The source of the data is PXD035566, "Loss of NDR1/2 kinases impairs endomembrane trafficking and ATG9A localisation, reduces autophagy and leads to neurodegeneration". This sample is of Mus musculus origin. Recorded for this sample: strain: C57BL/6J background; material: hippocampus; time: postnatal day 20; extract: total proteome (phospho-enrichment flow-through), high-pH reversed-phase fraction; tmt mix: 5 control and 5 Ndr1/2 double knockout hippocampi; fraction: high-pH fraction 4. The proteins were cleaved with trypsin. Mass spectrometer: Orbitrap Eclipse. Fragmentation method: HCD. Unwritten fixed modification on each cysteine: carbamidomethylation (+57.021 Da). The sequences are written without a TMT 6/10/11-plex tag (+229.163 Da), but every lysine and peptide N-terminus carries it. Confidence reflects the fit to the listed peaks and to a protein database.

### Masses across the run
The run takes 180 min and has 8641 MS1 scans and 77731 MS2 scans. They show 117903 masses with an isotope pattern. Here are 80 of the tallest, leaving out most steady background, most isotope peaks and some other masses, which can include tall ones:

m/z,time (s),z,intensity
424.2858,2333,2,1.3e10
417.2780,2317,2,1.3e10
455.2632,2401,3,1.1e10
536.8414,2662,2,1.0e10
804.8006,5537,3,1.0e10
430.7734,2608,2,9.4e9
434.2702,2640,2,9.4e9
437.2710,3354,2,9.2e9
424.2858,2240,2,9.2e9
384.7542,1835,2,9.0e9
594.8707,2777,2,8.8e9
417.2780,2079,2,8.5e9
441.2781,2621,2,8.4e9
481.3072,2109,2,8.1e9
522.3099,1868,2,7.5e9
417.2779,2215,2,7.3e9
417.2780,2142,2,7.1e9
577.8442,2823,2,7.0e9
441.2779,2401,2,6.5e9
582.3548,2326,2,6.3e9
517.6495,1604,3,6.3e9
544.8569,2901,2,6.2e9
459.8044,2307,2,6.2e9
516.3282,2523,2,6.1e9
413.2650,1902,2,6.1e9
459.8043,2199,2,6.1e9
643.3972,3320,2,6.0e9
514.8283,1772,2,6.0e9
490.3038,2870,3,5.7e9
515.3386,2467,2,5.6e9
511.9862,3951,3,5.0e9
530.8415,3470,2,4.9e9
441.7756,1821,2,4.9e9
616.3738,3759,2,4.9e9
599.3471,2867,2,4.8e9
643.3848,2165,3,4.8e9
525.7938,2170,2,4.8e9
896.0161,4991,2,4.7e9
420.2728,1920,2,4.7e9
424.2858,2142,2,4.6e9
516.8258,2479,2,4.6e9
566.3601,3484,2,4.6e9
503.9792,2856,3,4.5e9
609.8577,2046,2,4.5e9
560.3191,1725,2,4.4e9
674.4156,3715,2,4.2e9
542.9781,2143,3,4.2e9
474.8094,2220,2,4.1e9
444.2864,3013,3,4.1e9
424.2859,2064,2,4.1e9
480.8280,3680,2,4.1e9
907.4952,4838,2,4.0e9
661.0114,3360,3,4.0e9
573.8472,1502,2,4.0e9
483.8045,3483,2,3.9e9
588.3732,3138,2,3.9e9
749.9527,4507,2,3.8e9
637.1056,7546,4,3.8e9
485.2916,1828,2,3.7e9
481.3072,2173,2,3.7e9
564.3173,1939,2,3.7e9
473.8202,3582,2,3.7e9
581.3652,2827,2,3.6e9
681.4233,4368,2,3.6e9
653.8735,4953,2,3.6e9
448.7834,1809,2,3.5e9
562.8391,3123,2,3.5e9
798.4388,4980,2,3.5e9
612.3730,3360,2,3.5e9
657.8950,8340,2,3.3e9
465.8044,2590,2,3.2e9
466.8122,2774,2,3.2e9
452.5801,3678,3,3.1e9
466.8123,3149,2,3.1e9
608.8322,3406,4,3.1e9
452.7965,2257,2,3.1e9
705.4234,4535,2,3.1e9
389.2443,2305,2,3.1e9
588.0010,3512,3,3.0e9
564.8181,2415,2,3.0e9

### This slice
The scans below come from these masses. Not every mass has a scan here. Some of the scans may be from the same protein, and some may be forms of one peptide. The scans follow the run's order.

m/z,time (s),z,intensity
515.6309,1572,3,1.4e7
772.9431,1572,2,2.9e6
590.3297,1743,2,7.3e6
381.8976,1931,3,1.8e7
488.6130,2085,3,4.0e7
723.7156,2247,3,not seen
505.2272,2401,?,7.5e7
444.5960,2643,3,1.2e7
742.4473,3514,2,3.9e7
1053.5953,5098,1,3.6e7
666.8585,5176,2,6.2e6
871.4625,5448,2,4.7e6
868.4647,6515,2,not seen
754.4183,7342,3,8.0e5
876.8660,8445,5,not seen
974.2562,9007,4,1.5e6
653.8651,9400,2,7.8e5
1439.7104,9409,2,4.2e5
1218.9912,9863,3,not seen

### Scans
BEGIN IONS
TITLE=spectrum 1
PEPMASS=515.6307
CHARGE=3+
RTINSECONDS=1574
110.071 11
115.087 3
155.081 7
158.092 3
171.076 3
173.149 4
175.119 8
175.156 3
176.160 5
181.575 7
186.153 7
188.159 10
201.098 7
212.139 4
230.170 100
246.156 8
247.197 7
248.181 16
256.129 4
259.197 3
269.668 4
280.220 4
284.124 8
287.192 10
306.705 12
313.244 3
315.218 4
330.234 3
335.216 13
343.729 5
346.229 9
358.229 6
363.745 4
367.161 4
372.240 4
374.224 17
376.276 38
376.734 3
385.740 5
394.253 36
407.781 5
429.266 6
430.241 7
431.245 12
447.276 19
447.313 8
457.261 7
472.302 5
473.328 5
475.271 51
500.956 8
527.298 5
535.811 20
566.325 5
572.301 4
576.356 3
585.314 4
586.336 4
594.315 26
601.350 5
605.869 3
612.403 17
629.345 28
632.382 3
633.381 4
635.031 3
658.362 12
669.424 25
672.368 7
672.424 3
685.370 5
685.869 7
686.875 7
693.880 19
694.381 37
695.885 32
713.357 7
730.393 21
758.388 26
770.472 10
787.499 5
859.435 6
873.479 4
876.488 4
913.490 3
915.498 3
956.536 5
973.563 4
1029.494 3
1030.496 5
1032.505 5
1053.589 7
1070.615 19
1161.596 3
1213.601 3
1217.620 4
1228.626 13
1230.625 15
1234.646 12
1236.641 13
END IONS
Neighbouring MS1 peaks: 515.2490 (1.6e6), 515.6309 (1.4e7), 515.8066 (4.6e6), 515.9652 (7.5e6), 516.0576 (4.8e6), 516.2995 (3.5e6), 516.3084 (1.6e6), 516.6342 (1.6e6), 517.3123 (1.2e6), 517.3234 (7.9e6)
Plausible peptides:
1. GSTPGETGPRK, probability 99%
Protein: Serine/threonine-protein kinase LMTK3 (Lmtk3, Q5XJV6)
What each peak is: 230.170 cleaved tag, 256.129 TPG internal, 259.197 a1, 284.124 PGE internal, 287.192 b1, 306.705 y3-NH3^2, 315.218 y3^2, 335.216 y4-NH3^2, 343.729 y4^2, 346.229 a2, 374.224 b2, 376.276 y1, 385.740 y5-NH3^2, 394.253 y5^2, 447.276 a3, 457.261 b3-H2O, 475.271 b3, 527.298 y8-NH3^2, 535.811 y8^2, 585.314 b10^2, 586.336 y9^2, 601.350 a5, 612.403 y3-NH3, 629.345 b5, 669.424 y4-NH3, 730.393 a6, 758.388 b6, 770.472 y5-NH3, 787.499 y5, 859.435 b7, 956.536 y7-NH3, 973.563 y7, 1053.589 y8-NH3, 1070.615 y8

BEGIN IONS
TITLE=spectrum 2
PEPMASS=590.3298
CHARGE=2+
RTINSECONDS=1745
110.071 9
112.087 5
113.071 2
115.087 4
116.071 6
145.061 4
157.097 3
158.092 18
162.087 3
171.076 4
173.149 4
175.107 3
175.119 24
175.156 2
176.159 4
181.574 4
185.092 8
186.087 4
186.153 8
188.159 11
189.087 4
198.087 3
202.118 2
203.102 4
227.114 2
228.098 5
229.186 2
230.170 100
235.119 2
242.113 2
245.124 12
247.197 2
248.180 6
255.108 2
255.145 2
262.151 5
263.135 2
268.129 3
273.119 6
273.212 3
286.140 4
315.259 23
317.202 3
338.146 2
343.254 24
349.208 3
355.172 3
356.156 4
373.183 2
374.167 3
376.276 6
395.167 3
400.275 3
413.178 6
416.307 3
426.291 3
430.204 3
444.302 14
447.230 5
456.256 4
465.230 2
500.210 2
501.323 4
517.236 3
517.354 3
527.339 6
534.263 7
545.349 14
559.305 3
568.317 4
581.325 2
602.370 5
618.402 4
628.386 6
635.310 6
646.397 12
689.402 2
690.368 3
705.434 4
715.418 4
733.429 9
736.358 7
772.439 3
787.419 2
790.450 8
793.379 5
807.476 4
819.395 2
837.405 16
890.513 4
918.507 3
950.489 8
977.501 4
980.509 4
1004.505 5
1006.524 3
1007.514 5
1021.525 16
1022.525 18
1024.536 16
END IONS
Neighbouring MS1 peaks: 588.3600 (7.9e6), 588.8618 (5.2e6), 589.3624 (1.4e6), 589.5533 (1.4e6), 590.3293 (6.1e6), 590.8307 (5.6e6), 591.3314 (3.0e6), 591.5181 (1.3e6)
Plausible peptides:
1. LTTTSGQSR, probability 99%
Protein: Liprin-alpha-2 (Ppfia2, Q8BSS9)
What each peak is: 112.087 immonium R-NH3, 158.092 y1-NH3, 175.119 y1, 230.170 cleaved tag, 245.124 y2-NH3, 255.108 SGQ-H2O internal, 262.151 y2, 273.119 SGQ internal, 315.259 a1, 343.254 b1, 373.183 y3-NH3, 374.167 TSGQ internal, 416.307 a2, 426.291 b2-H2O, 430.204 y4-NH3, 444.302 b2, 447.230 y4, 517.236 y5-NH3, 517.354 a3, 527.339 b3-H2O, 534.263 y5, 545.349 b3, 581.325 prec-H2O^2, 618.402 a4, 628.386 b4-H2O, 635.310 y6, 646.397 b4, 705.434 a5, 715.418 b5-H2O, 733.429 b5, 736.358 y7, 772.439 b6-H2O, 790.450 b6, 819.395 y8-H2O, 837.405 y8, 890.513 a7, 918.507 b7

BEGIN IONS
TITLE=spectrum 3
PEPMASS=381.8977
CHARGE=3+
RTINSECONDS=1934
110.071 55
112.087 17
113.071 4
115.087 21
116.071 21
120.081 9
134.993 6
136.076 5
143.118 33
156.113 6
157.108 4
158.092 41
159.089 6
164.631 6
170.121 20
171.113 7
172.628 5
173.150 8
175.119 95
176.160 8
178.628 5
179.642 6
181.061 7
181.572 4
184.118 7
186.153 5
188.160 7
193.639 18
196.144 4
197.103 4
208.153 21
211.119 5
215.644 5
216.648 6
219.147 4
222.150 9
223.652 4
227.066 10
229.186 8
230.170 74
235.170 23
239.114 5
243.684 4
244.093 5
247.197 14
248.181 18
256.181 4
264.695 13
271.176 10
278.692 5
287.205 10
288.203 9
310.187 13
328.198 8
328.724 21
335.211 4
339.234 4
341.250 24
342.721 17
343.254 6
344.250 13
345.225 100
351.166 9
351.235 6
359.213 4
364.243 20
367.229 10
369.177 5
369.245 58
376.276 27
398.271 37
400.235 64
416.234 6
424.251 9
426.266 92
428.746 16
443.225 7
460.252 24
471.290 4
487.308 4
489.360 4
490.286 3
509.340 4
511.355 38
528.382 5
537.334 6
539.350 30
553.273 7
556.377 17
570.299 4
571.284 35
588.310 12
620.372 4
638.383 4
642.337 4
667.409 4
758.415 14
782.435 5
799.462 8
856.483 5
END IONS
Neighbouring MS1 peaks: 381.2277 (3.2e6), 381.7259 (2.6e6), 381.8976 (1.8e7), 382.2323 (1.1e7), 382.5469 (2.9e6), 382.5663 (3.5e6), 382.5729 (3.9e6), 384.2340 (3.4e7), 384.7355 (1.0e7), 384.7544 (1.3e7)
Plausible peptides:
1. RGLQDGLR, probability 99%
Protein: Guanine nucleotide-binding protein-like 1 (Gnl1, P36916)
What each peak is: 112.087 immonium R-NH3, 143.118 GL-CO internal, 157.108 y1-H2O, 158.092 y1-NH3, 171.113 GL internal, 175.119 y1, 193.639 b1^2, 222.150 b2^2, 230.170 cleaved tag, 244.093 QD internal, 271.176 y2-NH3, 278.692 b3^2, 288.203 y2, 328.198 y3-NH3, 342.721 b4^2, 345.225 y3, 400.235 b5^2, 426.266 b2-NH3, 428.746 b6^2, 443.225 y4-NH3, 460.252 y4, 528.382 a3, 539.350 b3-NH3, 556.377 b3, 570.299 y5-H2O, 571.284 y5-NH3, 588.310 y5, 667.409 b4-NH3, 758.415 y7, 782.435 b5-NH3, 799.462 b5, 856.483 b6

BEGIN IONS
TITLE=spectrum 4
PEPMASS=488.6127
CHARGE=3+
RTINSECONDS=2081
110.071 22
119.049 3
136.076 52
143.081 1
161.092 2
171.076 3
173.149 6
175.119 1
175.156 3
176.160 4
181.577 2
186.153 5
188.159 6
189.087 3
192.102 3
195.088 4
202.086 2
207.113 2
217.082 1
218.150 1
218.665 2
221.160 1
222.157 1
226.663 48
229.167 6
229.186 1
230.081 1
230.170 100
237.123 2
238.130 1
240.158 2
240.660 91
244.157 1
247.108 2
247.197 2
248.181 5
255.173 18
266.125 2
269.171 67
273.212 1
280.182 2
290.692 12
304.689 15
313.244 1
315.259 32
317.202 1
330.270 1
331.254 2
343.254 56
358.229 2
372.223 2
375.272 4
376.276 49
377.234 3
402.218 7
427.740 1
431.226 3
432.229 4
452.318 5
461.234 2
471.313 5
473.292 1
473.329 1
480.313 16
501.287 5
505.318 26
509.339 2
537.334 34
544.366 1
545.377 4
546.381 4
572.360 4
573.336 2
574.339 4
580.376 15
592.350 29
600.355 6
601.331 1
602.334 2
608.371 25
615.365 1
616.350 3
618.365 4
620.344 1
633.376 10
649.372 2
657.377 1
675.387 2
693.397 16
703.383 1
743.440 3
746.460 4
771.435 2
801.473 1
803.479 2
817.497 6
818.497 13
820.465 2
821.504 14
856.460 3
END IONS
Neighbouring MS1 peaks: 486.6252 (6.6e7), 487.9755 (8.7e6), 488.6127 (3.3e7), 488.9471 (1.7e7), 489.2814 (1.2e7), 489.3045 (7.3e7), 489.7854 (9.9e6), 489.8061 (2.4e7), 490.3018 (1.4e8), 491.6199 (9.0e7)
Plausible peptides:
1. IHGAYTSEK, probability 99%
Protein: Guanine nucleotide-binding protein-like 1 (Gnl1, P36916)
What each peak is: 110.071 immonium H, 136.076 immonium Y, 161.092 TS-CO internal, 171.076 TS-H2O internal, 189.087 TS internal, 195.088 HG internal, 217.082 SE internal, 230.170 cleaved tag, 240.660 b2^2, 244.157 y2-H2O^2, 266.125 HGA internal, 269.171 b3^2, 304.689 b4^2, 315.259 a1, 343.254 b1, 376.276 y1, 427.740 b6-H2O^2, 452.318 a2, 480.313 b2, 505.318 y2, 509.339 a3, 537.334 b3, 574.339 y3-H2O, 580.376 a4, 592.350 y3, 608.371 b4, 675.387 y4-H2O, 693.397 y4, 743.440 a5, 771.435 b5, 856.460 y5

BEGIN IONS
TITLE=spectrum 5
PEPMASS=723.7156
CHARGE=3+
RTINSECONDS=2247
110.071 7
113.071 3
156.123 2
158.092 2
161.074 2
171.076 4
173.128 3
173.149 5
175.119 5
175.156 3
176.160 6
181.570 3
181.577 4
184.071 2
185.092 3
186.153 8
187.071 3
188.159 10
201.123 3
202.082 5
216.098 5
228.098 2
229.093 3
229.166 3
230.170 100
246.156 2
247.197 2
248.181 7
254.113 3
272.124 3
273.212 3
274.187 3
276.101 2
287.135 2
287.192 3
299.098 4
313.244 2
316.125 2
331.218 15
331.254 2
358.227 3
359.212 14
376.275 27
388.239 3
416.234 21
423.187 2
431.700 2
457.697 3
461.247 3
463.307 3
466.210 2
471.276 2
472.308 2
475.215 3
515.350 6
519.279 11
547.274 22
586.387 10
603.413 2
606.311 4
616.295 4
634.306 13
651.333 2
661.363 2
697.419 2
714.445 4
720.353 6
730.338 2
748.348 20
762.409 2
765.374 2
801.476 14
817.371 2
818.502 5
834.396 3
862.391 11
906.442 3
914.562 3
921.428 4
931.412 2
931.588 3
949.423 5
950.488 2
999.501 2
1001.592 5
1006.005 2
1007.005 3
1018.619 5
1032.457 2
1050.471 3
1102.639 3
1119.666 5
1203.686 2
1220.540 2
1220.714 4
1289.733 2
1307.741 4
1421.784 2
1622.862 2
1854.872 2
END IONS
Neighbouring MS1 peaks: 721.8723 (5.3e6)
Plausible peptides:
1. EGMSNNSTTSISQARK, probability 99%
Protein: Guanine nucleotide-binding protein G(I)/G(S)/G(O) subunit gamma-4 (Gng4, P50153)
What each peak is: 173.128 SI-CO internal, 184.071 SN-H2O internal, 201.123 SI internal, 202.082 SN internal, 216.098 SQ internal, 229.093 NN internal, 230.170 cleaved tag, 276.101 GMS internal, 287.135 SQA internal, 316.125 SNN internal, 331.218 a1, 359.212 b1, 376.275 y1, 388.239 a2, 416.234 b2, 515.350 y2-NH3, 519.279 a3, 547.274 b3, 586.387 y3-NH3, 603.413 y3, 606.311 a4, 616.295 b4-H2O, 634.306 b4, 714.445 y4-NH3, 720.353 a5, 730.338 b5-H2O, 748.348 b5, 801.476 y5-NH3, 818.502 y5, 834.396 a6, 862.391 b6, 914.562 y6-NH3, 921.428 a7, 931.412 b7-H2O, 931.588 y6, 949.423 b7, 1001.592 y7-NH3, 1018.619 y7, 1032.457 b8-H2O, 1050.471 b8, 1102.639 y8-NH3, 1119.666 y8, 1203.686 y9-NH3, 1220.540 b10-H2O, 1220.714 y9, 1289.733 y10-H2O, 1307.741 y10, 1421.784 y11, 1622.862 y13

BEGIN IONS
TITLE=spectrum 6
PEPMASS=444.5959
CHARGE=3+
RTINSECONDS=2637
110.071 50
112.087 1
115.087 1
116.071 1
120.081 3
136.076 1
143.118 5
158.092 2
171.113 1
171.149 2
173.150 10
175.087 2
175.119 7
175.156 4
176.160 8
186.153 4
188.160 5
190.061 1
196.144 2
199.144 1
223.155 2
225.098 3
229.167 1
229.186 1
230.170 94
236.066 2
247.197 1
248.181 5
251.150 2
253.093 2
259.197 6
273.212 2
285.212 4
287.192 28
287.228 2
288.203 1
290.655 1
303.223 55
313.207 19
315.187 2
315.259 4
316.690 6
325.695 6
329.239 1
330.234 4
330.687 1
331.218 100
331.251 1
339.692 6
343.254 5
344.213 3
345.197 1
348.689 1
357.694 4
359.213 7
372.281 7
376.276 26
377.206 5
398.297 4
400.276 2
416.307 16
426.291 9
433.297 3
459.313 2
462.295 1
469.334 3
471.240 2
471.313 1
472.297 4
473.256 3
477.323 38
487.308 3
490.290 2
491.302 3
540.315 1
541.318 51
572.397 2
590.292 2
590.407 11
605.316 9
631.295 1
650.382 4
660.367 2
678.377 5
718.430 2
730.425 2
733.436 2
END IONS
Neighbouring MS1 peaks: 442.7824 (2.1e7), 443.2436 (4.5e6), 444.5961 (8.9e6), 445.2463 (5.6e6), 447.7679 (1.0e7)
Plausible peptides:
1. M(+15.99)LDHLTK, probability 99%
Protein: Liprin-alpha-2 (Ppfia2, Q8BSS9)
What each peak is: 110.071 immonium H, 230.170 cleaved tag, 287.192 y3-NH3^2, 376.276 y1, 377.206 b1, 426.291 b2-CH4SO, 459.313 y2-H2O, 462.295 a2, 477.323 y2, 490.290 b2, 541.318 b3-CH4SO, 572.397 y3-H2O, 590.407 y3, 605.316 b3, 678.377 b4-CH4SO

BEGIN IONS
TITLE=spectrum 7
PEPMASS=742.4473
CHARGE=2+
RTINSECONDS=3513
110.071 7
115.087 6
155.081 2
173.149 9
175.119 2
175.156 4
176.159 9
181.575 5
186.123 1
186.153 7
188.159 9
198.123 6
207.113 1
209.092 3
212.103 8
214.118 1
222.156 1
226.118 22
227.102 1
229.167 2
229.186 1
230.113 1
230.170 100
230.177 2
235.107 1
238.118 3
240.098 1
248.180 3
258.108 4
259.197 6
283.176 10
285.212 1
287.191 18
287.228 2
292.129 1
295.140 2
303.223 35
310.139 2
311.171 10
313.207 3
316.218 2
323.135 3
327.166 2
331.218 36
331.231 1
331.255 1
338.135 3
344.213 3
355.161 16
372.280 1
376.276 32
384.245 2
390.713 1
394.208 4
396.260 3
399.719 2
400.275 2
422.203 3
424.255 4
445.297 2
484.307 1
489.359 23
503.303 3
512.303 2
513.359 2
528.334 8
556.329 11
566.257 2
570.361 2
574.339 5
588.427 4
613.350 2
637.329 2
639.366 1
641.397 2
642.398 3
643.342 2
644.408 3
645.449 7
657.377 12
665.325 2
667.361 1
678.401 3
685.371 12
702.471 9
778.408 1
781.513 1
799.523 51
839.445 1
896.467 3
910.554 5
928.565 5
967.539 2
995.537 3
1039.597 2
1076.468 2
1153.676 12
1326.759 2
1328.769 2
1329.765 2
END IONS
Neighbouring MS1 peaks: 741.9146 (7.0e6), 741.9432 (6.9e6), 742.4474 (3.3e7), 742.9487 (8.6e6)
Plausible peptides:
1. TPQEPGGVLK, probability 99%
Protein: Guanine nucleotide-binding protein-like 1 (Gnl1, P36916)
What each peak is: 155.081 PG internal, 198.123 PQ-CO internal, 209.092 EP-H2O internal, 212.103 PGG internal, 214.118 GGV internal, 226.118 PQ internal, 227.102 EP internal, 230.113 QE-CO internal, 230.170 cleaved tag, 240.098 QE-H2O internal, 258.108 QE internal, 303.223 a1, 311.171 PGGV internal, 331.218 b1, 355.161 PQE internal, 376.276 y1, 400.275 a2, 424.255 PGGVL internal, 489.359 y2, 528.334 a3, 556.329 b3, 566.257 PQEPGG internal, 588.427 y3, 645.449 y4, 657.377 a4, 667.361 b4-H2O, 685.371 b4, 702.471 y5, 799.523 y6, 839.445 b6, 896.467 b7, 910.554 y7-H2O, 928.565 y7, 967.539 a8, 995.537 b8, 1039.597 y8-NH3, 1153.676 y9

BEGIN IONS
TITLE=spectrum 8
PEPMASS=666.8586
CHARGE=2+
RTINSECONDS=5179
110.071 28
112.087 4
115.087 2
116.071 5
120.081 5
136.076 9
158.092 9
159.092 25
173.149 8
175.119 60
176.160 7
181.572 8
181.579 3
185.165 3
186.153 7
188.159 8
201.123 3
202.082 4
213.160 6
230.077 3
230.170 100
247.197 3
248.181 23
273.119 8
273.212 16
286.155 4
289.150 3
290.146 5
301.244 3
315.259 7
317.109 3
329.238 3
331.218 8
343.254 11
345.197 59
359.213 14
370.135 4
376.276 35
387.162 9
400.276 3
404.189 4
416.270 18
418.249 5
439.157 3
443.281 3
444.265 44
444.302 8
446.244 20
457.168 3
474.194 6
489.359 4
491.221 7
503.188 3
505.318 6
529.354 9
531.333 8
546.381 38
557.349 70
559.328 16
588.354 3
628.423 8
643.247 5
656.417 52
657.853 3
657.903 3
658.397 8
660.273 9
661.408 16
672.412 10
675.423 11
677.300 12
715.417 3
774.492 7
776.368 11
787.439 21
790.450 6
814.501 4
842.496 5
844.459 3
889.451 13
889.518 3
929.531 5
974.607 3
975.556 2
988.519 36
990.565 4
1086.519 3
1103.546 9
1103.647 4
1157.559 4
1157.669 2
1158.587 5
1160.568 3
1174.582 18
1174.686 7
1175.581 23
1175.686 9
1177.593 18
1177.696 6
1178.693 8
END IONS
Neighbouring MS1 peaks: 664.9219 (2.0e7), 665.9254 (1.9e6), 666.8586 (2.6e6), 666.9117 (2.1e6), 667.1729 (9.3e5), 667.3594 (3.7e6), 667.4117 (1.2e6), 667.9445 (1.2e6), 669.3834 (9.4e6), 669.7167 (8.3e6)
Plausible peptides:
1. DVLVWSNDR, probability 99%
Protein: Liprin-alpha-2 (Ppfia2, Q8BSS9)
What each peak is: 112.087 immonium R-NH3, 158.092 y1-NH3, 159.092 immonium W, 175.119 y1, 185.165 VL-CO internal, 202.082 SN internal, 213.160 VL internal, 230.077 ND internal, 230.170 cleaved tag, 273.119 y2-NH3, 286.155 VW internal, 290.146 y2, 317.109 SND internal, 345.197 b1, 387.162 y3-NH3, 404.189 y3, 416.270 a2, 444.265 b2, 474.194 y4-NH3, 491.221 y4, 503.188 WSND internal, 529.354 a3, 557.349 b3, 628.423 a4, 656.417 b4, 657.853 prec-H2O^2, 660.273 y5-NH3, 677.300 y5, 776.368 y6, 814.501 a5, 842.496 b5, 889.451 y7, 929.531 b6, 988.519 y8
Likely interfering peptide: ESLIDGIK [z=2] - 376.276 y1, 446.244 b2, 489.359 y2, 546.381 y3, 559.328 b3, 661.408 y4, 672.412 b4, 774.492 y5, 787.439 b5, 844.459 b6, 974.607 y7

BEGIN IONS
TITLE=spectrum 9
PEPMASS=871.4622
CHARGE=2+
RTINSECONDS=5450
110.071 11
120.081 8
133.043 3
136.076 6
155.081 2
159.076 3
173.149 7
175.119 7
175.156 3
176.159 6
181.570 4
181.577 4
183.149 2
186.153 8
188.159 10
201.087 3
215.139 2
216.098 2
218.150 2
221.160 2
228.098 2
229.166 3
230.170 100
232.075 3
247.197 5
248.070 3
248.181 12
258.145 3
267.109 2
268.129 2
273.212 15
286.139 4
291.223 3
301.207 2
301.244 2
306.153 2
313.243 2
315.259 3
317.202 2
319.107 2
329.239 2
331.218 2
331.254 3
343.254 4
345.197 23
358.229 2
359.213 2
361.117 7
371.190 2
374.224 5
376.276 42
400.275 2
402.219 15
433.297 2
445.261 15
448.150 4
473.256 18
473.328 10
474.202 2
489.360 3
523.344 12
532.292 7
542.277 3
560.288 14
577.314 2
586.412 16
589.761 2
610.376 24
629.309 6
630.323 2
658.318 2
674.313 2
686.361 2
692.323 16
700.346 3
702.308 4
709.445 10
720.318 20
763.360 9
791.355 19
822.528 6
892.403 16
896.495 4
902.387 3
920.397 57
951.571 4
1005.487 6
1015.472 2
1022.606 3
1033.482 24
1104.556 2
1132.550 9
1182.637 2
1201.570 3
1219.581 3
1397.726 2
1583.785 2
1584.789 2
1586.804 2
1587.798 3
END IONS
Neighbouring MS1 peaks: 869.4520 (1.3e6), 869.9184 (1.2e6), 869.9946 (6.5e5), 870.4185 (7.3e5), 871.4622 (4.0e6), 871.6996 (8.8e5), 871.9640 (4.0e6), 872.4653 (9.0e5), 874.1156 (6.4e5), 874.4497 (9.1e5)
Plausible peptides:
1. DGASCAELVSFK, probability 99%
Protein: PCI domain-containing protein 2 (Pcid2, Q8BFV2)
What each peak is: 120.081 immonium F, 133.043 immonium C(cam), 159.076 AS internal, 201.087 AE internal, 216.098 GAS internal, 230.170 cleaved tag, 232.075 CA internal, 248.070 SC internal, 317.202 a1, 319.107 ASC internal, 345.197 b1, 361.117 CAE internal, 374.224 a2, 376.276 y1, 402.219 b2, 445.261 a3, 448.150 SCAE internal, 473.256 b3, 474.202 CAEL internal, 523.344 y2, 532.292 a4, 542.277 b4-H2O, 560.288 b4, 610.376 y3, 692.323 a5, 702.308 b5-H2O, 709.445 y4, 720.318 b5, 763.360 a6, 791.355 b6, 822.528 y5, 892.403 a7, 902.387 b7-H2O, 920.397 b7, 951.571 y6, 1005.487 a8, 1015.472 b8-H2O, 1022.606 y7, 1033.482 b8, 1104.556 a9, 1132.550 b9, 1182.637 y8, 1201.570 b10-H2O, 1219.581 b10, 1397.726 y11

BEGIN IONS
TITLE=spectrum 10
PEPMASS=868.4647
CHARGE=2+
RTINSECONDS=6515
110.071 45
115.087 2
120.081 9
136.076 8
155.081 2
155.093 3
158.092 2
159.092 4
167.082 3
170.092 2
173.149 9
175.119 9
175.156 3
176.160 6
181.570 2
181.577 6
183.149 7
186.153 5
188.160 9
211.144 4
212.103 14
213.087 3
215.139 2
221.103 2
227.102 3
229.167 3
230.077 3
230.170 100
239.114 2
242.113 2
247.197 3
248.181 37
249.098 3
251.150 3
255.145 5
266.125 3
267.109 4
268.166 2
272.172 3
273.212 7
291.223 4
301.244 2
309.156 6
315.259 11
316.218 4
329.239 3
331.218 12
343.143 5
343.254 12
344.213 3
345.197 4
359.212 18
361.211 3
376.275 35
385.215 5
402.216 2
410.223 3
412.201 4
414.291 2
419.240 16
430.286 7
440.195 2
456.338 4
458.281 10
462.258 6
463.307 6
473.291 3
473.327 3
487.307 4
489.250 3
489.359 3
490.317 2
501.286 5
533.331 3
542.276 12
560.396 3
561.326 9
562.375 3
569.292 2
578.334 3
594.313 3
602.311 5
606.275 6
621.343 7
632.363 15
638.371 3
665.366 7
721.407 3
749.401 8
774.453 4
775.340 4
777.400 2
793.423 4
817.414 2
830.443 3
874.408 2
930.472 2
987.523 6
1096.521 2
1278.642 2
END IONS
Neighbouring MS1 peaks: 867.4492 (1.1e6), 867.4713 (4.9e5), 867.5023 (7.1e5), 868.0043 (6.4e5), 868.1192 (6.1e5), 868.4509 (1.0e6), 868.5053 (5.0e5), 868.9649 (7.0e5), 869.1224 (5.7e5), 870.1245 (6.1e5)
Plausible peptides:
1. EVYQPGSVLDFPR, probability 99%
Protein: Guanine nucleotide-binding protein-like 1 (Gnl1, P36916)
What each peak is: 120.081 immonium F, 136.076 immonium Y, 158.092 y1-NH3, 175.119 y1, 230.170 cleaved tag, 255.145 y2-NH3, 272.172 y2, 331.218 a1, 359.212 b1, 402.216 y3-NH3, 419.240 y3, 430.286 a2, 458.281 b2, 621.343 b3, 721.407 a4, 749.401 b4, 987.523 y9, 1278.642 y11

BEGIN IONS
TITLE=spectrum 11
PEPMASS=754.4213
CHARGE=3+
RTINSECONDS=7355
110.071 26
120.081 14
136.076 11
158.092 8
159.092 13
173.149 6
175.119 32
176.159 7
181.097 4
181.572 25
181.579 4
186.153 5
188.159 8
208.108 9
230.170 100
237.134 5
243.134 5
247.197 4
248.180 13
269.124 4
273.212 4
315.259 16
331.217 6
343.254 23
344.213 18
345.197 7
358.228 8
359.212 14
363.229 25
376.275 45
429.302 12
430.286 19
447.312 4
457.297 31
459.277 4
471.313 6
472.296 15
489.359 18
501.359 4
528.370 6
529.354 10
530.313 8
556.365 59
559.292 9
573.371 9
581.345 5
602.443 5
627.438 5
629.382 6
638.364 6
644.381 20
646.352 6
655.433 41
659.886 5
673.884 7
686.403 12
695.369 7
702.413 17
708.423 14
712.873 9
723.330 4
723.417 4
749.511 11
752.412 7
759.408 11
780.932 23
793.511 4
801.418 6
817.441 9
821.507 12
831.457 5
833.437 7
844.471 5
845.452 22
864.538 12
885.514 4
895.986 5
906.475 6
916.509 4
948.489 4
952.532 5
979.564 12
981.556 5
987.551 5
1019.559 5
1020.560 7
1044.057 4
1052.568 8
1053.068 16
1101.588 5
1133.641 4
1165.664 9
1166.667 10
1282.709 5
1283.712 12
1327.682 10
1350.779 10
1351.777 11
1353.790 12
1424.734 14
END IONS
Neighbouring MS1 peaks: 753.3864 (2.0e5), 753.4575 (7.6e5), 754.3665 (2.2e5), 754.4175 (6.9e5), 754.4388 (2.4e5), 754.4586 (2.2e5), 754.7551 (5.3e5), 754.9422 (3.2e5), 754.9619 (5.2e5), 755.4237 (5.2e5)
Plausible peptides:
1. QILEREYNNLLALGTER, probability 90%
Protein: Liprin-alpha-2 (Ppfia2, Q8BSS9)
What each peak is: 136.076 immonium Y, 158.092 y1-NH3, 175.119 y1, 230.170 cleaved tag, 358.228 b1, 471.313 b2, 646.352 y6, 695.369 b9^2, 981.556 b6-NH3
Likely interfering peptide: ELPRIPPENAVDEILTAR [z=3] - 472.296 b2, 573.371 y5, 702.413 y6, 817.441 y7, 916.509 y8, 987.551 y9, 1101.588 y10, 1327.682 y12, 1424.734 y13

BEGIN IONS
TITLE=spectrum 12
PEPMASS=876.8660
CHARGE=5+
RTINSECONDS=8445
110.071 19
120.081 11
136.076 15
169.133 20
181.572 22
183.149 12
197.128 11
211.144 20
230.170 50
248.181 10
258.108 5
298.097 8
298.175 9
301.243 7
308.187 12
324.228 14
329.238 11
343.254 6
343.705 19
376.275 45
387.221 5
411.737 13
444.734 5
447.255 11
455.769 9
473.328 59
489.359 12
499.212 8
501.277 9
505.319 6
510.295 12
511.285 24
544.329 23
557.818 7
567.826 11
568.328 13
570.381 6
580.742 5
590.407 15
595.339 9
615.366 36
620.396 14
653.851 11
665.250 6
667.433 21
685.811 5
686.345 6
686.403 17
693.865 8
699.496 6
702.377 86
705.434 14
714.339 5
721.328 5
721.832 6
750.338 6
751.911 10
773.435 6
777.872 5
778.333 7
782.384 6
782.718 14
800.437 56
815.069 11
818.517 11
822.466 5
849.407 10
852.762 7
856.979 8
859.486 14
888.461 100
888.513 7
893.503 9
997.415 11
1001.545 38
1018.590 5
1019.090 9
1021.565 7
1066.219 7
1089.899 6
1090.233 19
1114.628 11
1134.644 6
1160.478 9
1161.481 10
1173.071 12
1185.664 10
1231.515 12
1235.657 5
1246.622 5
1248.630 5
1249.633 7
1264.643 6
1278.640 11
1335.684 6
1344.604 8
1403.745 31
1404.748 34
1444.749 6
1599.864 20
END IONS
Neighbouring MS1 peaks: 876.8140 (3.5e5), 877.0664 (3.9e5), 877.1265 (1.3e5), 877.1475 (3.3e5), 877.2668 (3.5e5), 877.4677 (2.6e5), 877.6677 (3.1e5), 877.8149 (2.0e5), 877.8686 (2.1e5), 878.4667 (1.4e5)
Plausible peptides:
1. VSQAASDLLAYCEAHVREDPLIIPVPASENPFREK, probability 99%
Protein: Guanine nucleotide-binding protein G(I)/G(S)/G(O) subunit gamma-4 (Gng4, P50153)
What each peak is: 110.071 immonium H, 120.081 immonium F, 136.076 immonium Y, 169.133 PV-CO internal, 183.149 PL-CO internal, 197.128 PV internal, 211.144 PL internal, 230.170 cleaved tag, 301.243 a1, 324.228 PLI internal, 329.238 b1, 376.275 y1, 499.212 PASEN internal, 505.319 y2, 510.295 y6^2, 544.329 b3, 615.366 b4, 653.851 y9^2, 686.403 b5, 693.865 y10-NH3^2, 702.377 y10^2, 751.911 y11^2, 773.435 b6, 782.384 b19^3, 782.718 b19^3+i, 800.437 y12^2, 856.979 y13^2, 888.461 b7, 888.513 y5-NH3, 1001.545 b8, 1018.590 y16^2, 1019.090 y16^2+i, 1114.628 b9, 1173.071 b19^2, 1185.664 b10, 1235.657 y8, 1335.684 b34^3, 1403.745 y10, 1404.748 y10+i, 1599.864 y12

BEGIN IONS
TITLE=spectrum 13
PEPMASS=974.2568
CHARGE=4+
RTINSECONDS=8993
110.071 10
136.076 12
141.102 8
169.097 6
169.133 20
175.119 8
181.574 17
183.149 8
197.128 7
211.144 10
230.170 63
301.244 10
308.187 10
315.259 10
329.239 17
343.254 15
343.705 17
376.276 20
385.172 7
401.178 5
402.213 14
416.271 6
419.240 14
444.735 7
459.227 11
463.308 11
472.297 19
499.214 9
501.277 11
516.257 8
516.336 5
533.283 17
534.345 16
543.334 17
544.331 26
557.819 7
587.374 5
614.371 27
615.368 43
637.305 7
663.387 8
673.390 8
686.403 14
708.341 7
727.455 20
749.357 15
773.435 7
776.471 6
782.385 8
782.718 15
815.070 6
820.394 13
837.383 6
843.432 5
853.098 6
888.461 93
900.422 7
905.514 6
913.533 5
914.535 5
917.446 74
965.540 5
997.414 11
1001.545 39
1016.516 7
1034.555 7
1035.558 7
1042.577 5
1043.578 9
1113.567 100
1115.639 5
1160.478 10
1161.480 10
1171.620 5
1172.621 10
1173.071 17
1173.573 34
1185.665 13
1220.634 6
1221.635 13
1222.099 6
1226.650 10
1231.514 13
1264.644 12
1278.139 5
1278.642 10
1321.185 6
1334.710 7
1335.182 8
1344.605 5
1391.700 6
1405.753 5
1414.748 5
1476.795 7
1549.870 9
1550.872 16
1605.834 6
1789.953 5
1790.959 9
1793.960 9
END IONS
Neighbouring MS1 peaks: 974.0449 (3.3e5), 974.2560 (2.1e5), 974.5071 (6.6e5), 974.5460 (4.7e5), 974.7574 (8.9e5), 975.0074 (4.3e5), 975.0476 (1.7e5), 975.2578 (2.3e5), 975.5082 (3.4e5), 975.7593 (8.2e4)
Compared with scan 12, the neutral mass is about 486.30 Da lighter. Shared peaks include that scan's b4, b5, b6, b7, b8, b10, b19^2 and b19^3. Shifted by that mass, divided by the ion's charge: scan 12's y8 to 749.357 (y6 here), y10 to 917.446 (y8 here), y10^2 to 459.227 (y8^2 here), y12 to 1113.567 (y10 here).
Plausible peptides:
1. VSQAASDLLAYCEAHVREDPLIIPVPASENPFR, probability 99%
Protein: Guanine nucleotide-binding protein G(I)/G(S)/G(O) subunit gamma-4 (Gng4, P50153)
What each peak is: 110.071 immonium H, 136.076 immonium Y, 141.102 PA-CO internal, 169.097 PA internal, 169.133 PV-CO internal, 175.119 y1, 183.149 PL-CO internal, 197.128 PV internal, 211.144 PL internal, 230.170 cleaved tag, 301.244 a1, 329.239 b1, 385.172 PASE internal, 401.178 RED internal, 402.213 y3-NH3, 416.271 b2, 419.240 y3, 459.227 y8^2, 499.214 PASEN internal, 516.257 y4-NH3, 516.336 a3, 533.283 y4, 544.331 b3, 587.374 a4, 615.368 b4, 686.403 b5, 749.357 y6, 773.435 b6, 782.385 b19^3, 782.718 b19^3+i, 820.394 y7, 888.461 b7, 900.422 y8-NH3, 917.446 y8, 1001.545 b8, 1016.516 y9, 1113.567 y10, 1173.071 b19^2, 1173.573 b19^2+i, 1185.665 b10, 1226.650 y11, 1264.644 y22-H2O^2, 1278.139 b21^2, 1278.642 b21^2+i, 1549.870 y14, 1550.872 y14+i
Likely interfering peptide: IEAALWEEIEASK [z=2] - 376.276 y1, 463.308 y2, 472.297 b2, 534.345 y3, 543.334 b3, 614.371 b4, 663.387 y4, 727.455 b5, 776.471 y5, 905.514 y6, 913.533 b6, 1034.555 y7, 1042.577 b7, 1171.620 b8, 1220.634 y8

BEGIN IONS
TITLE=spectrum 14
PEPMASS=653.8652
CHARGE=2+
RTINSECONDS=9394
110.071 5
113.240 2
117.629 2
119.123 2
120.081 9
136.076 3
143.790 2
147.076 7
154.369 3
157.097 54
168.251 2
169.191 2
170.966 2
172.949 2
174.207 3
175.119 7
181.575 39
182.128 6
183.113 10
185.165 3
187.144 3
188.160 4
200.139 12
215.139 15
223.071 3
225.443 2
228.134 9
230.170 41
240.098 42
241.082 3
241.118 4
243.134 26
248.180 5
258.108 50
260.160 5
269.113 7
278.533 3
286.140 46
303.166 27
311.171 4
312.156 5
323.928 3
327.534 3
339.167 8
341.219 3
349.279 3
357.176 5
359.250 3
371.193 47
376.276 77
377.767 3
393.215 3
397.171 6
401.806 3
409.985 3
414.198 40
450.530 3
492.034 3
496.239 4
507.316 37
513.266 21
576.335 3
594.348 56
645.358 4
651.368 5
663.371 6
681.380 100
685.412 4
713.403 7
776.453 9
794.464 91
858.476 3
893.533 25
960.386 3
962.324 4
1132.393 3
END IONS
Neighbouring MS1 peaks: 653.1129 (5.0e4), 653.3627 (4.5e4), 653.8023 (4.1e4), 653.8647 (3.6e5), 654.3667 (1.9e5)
Plausible peptides: unidentified

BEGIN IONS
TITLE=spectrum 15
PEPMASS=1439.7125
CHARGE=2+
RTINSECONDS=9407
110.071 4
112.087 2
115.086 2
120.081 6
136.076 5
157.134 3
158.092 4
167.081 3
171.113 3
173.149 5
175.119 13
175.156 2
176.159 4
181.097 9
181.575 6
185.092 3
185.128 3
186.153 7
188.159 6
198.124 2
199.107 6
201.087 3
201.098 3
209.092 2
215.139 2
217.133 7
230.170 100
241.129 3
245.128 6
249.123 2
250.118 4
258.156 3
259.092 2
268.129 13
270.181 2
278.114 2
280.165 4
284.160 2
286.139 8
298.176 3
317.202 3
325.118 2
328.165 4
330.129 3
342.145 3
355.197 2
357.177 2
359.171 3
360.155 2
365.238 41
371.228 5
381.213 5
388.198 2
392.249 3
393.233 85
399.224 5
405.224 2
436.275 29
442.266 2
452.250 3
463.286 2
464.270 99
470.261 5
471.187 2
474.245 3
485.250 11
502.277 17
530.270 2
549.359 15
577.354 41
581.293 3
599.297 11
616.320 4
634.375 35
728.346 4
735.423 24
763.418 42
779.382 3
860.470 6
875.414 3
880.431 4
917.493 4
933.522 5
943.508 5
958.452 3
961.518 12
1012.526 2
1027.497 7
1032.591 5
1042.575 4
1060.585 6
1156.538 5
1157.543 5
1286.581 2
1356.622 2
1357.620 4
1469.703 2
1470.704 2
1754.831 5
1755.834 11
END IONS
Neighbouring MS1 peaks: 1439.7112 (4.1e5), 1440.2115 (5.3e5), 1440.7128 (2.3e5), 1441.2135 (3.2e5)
Plausible peptides:
1. YAIGEPTVPSTLAEEFTYNPFM(+15.99)R, probability 90%
Protein: Hydroxyacylglutathione hydrolase, mitochondrial (Hagh, Q99KB8)
What each peak is: 112.087 immonium R-NH3, 120.081 immonium F, 136.076 immonium Y, 157.134 AI-CO internal, 158.092 y1-NH3, 167.081 PS-H2O internal, 171.113 IG internal, 175.119 y1, 181.097 PT-H2O internal, 185.092 PS internal, 185.128 AI internal, 199.107 PT internal, 201.087 AE internal, 215.139 TL internal, 217.133 PF-CO internal, 230.170 cleaved tag, 245.128 PF internal, 249.123 FT internal, 250.118 YN-CO internal, 258.156 y2-CH4SO, 259.092 EE internal, 268.129 PST-H2O internal, 278.114 YN internal, 280.165 PTV-H2O internal, 284.160 VPS internal, 286.139 PST internal, 298.176 PTV internal, 330.129 AEE internal, 359.171 NPF internal, 365.238 a1, 393.233 b1, 399.224 PSTL internal, 405.224 y3-CH4SO, 436.275 a2, 464.270 b2, 470.261 PSTLA internal, 502.277 y4-CH4SO, 549.359 a3, 577.354 b3, 616.320 y5-CH4SO, 634.375 b4, 735.423 a5, 763.418 b5, 779.382 y6-CH4SO, 860.470 b6, 880.431 y7-CH4SO, 933.522 a7, 943.508 b7-H2O, 961.518 b7, 1027.497 y8-CH4SO, 1032.591 a8, 1042.575 b8-H2O, 1060.585 b8, 1156.538 y9-CH4SO, 1157.543 y9-CH4SO+i, 1356.622 y11-CH4SO, 1469.703 y12-CH4SO, 1470.704 y12-CH4SO+i, 1754.831 y15-CH4SO

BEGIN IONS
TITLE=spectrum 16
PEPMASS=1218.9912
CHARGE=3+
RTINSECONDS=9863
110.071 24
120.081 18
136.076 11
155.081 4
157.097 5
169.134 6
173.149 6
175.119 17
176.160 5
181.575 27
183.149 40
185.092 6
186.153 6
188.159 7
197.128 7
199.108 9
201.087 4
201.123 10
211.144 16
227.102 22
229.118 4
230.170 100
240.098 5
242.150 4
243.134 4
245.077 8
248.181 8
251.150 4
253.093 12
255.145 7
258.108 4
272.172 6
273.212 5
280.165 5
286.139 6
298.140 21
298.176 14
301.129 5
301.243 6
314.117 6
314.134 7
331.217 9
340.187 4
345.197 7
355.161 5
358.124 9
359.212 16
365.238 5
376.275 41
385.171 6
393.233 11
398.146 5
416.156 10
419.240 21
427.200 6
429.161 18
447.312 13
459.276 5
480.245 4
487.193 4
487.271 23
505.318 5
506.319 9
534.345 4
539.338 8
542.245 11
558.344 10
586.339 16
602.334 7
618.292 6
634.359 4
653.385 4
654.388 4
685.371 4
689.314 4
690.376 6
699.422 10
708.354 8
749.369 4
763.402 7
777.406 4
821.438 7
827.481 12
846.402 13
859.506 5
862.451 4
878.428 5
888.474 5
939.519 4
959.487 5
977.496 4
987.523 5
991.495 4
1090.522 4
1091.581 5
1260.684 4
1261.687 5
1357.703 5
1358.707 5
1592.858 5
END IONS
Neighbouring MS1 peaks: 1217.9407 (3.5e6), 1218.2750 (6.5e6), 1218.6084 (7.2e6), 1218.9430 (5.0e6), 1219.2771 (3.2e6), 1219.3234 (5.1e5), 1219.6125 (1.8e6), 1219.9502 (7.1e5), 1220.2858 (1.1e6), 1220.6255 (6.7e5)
Compared with scan 10, this peptide measures about 1919.04 Da heavier. The peaks in common include that scan's b1, y1, y2, y3 and y9.
Plausible peptides:
1. EQVLQPVSAEVLELDIREVYQPGSVLDFPR, probability 90%
Protein: Guanine nucleotide-binding protein-like 1 (Gnl1, P36916)
What each peak is: 120.081 immonium F, 136.076 immonium Y, 175.119 y1, 230.170 cleaved tag, 255.145 y2-NH3, 272.172 y2, 331.217 a1, 359.212 b1, 419.240 y3, 459.276 a2, 487.271 b2, 558.344 a3, 586.339 b3, 699.422 b4, 827.481 b5, 888.474 y15^2, 987.523 y9, 1261.687 b20-H2O^2, 1357.703 y24-NH3^2

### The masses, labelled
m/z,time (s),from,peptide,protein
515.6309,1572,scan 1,GSTPGETGPRK,Lmtk3
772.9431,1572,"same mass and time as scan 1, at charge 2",GSTPGETGPRK,Lmtk3
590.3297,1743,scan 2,LTTTSGQSR,Ppfia2
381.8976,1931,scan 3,RGLQDGLR,Gnl1
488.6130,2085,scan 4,IHGAYTSEK,Gnl1
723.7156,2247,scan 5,EGMSNNSTTSISQARK,Gng4
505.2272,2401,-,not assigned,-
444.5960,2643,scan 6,M(+15.99)LDHLTK,Ppfia2
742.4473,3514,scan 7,TPQEPGGVLK,Gnl1
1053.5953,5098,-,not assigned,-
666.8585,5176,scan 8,DVLVWSNDR,Ppfia2
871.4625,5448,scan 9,DGASCAELVSFK,Pcid2
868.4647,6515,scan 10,EVYQPGSVLDFPR,Gnl1
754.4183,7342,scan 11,QILEREYNNLLALGTER,Ppfia2
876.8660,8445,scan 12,VSQAASDLLAYCEAHVREDPLIIPVPASENPFREK,Gng4
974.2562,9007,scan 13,VSQAASDLLAYCEAHVREDPLIIPVPASENPFR,Gng4
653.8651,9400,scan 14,not assigned,-
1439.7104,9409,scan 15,YAIGEPTVPSTLAEEFTYNPFM(+15.99)R,Hagh
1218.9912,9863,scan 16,EQVLQPVSAEVLELDIREVYQPGSVLDFPR,Gnl1

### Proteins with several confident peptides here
- Scans 2, 6, 8 and 11: 4 peptides of Liprin-alpha-2 (Ppfia2, Q8BSS9). These scans cover residues 1050-1056, 1104-1112, 1165-1181 and 1225-1233 of its 1257 residues.
- Scans 3, 4, 7, 10 and 16: 5 peptides of Guanine nucleotide-binding protein-like 1 (Gnl1, P36916). These scans cover residues 24-31, 102-131, 159-167 and 263-272 of its 607 residues.
- Scans 5, 12 and 13: 3 peptides of Guanine nucleotide-binding protein G(I)/G(S)/G(O) subunit gamma-4 (Gng4, P50153). These scans cover residues 3-18 and 34-68 of its 75 residues.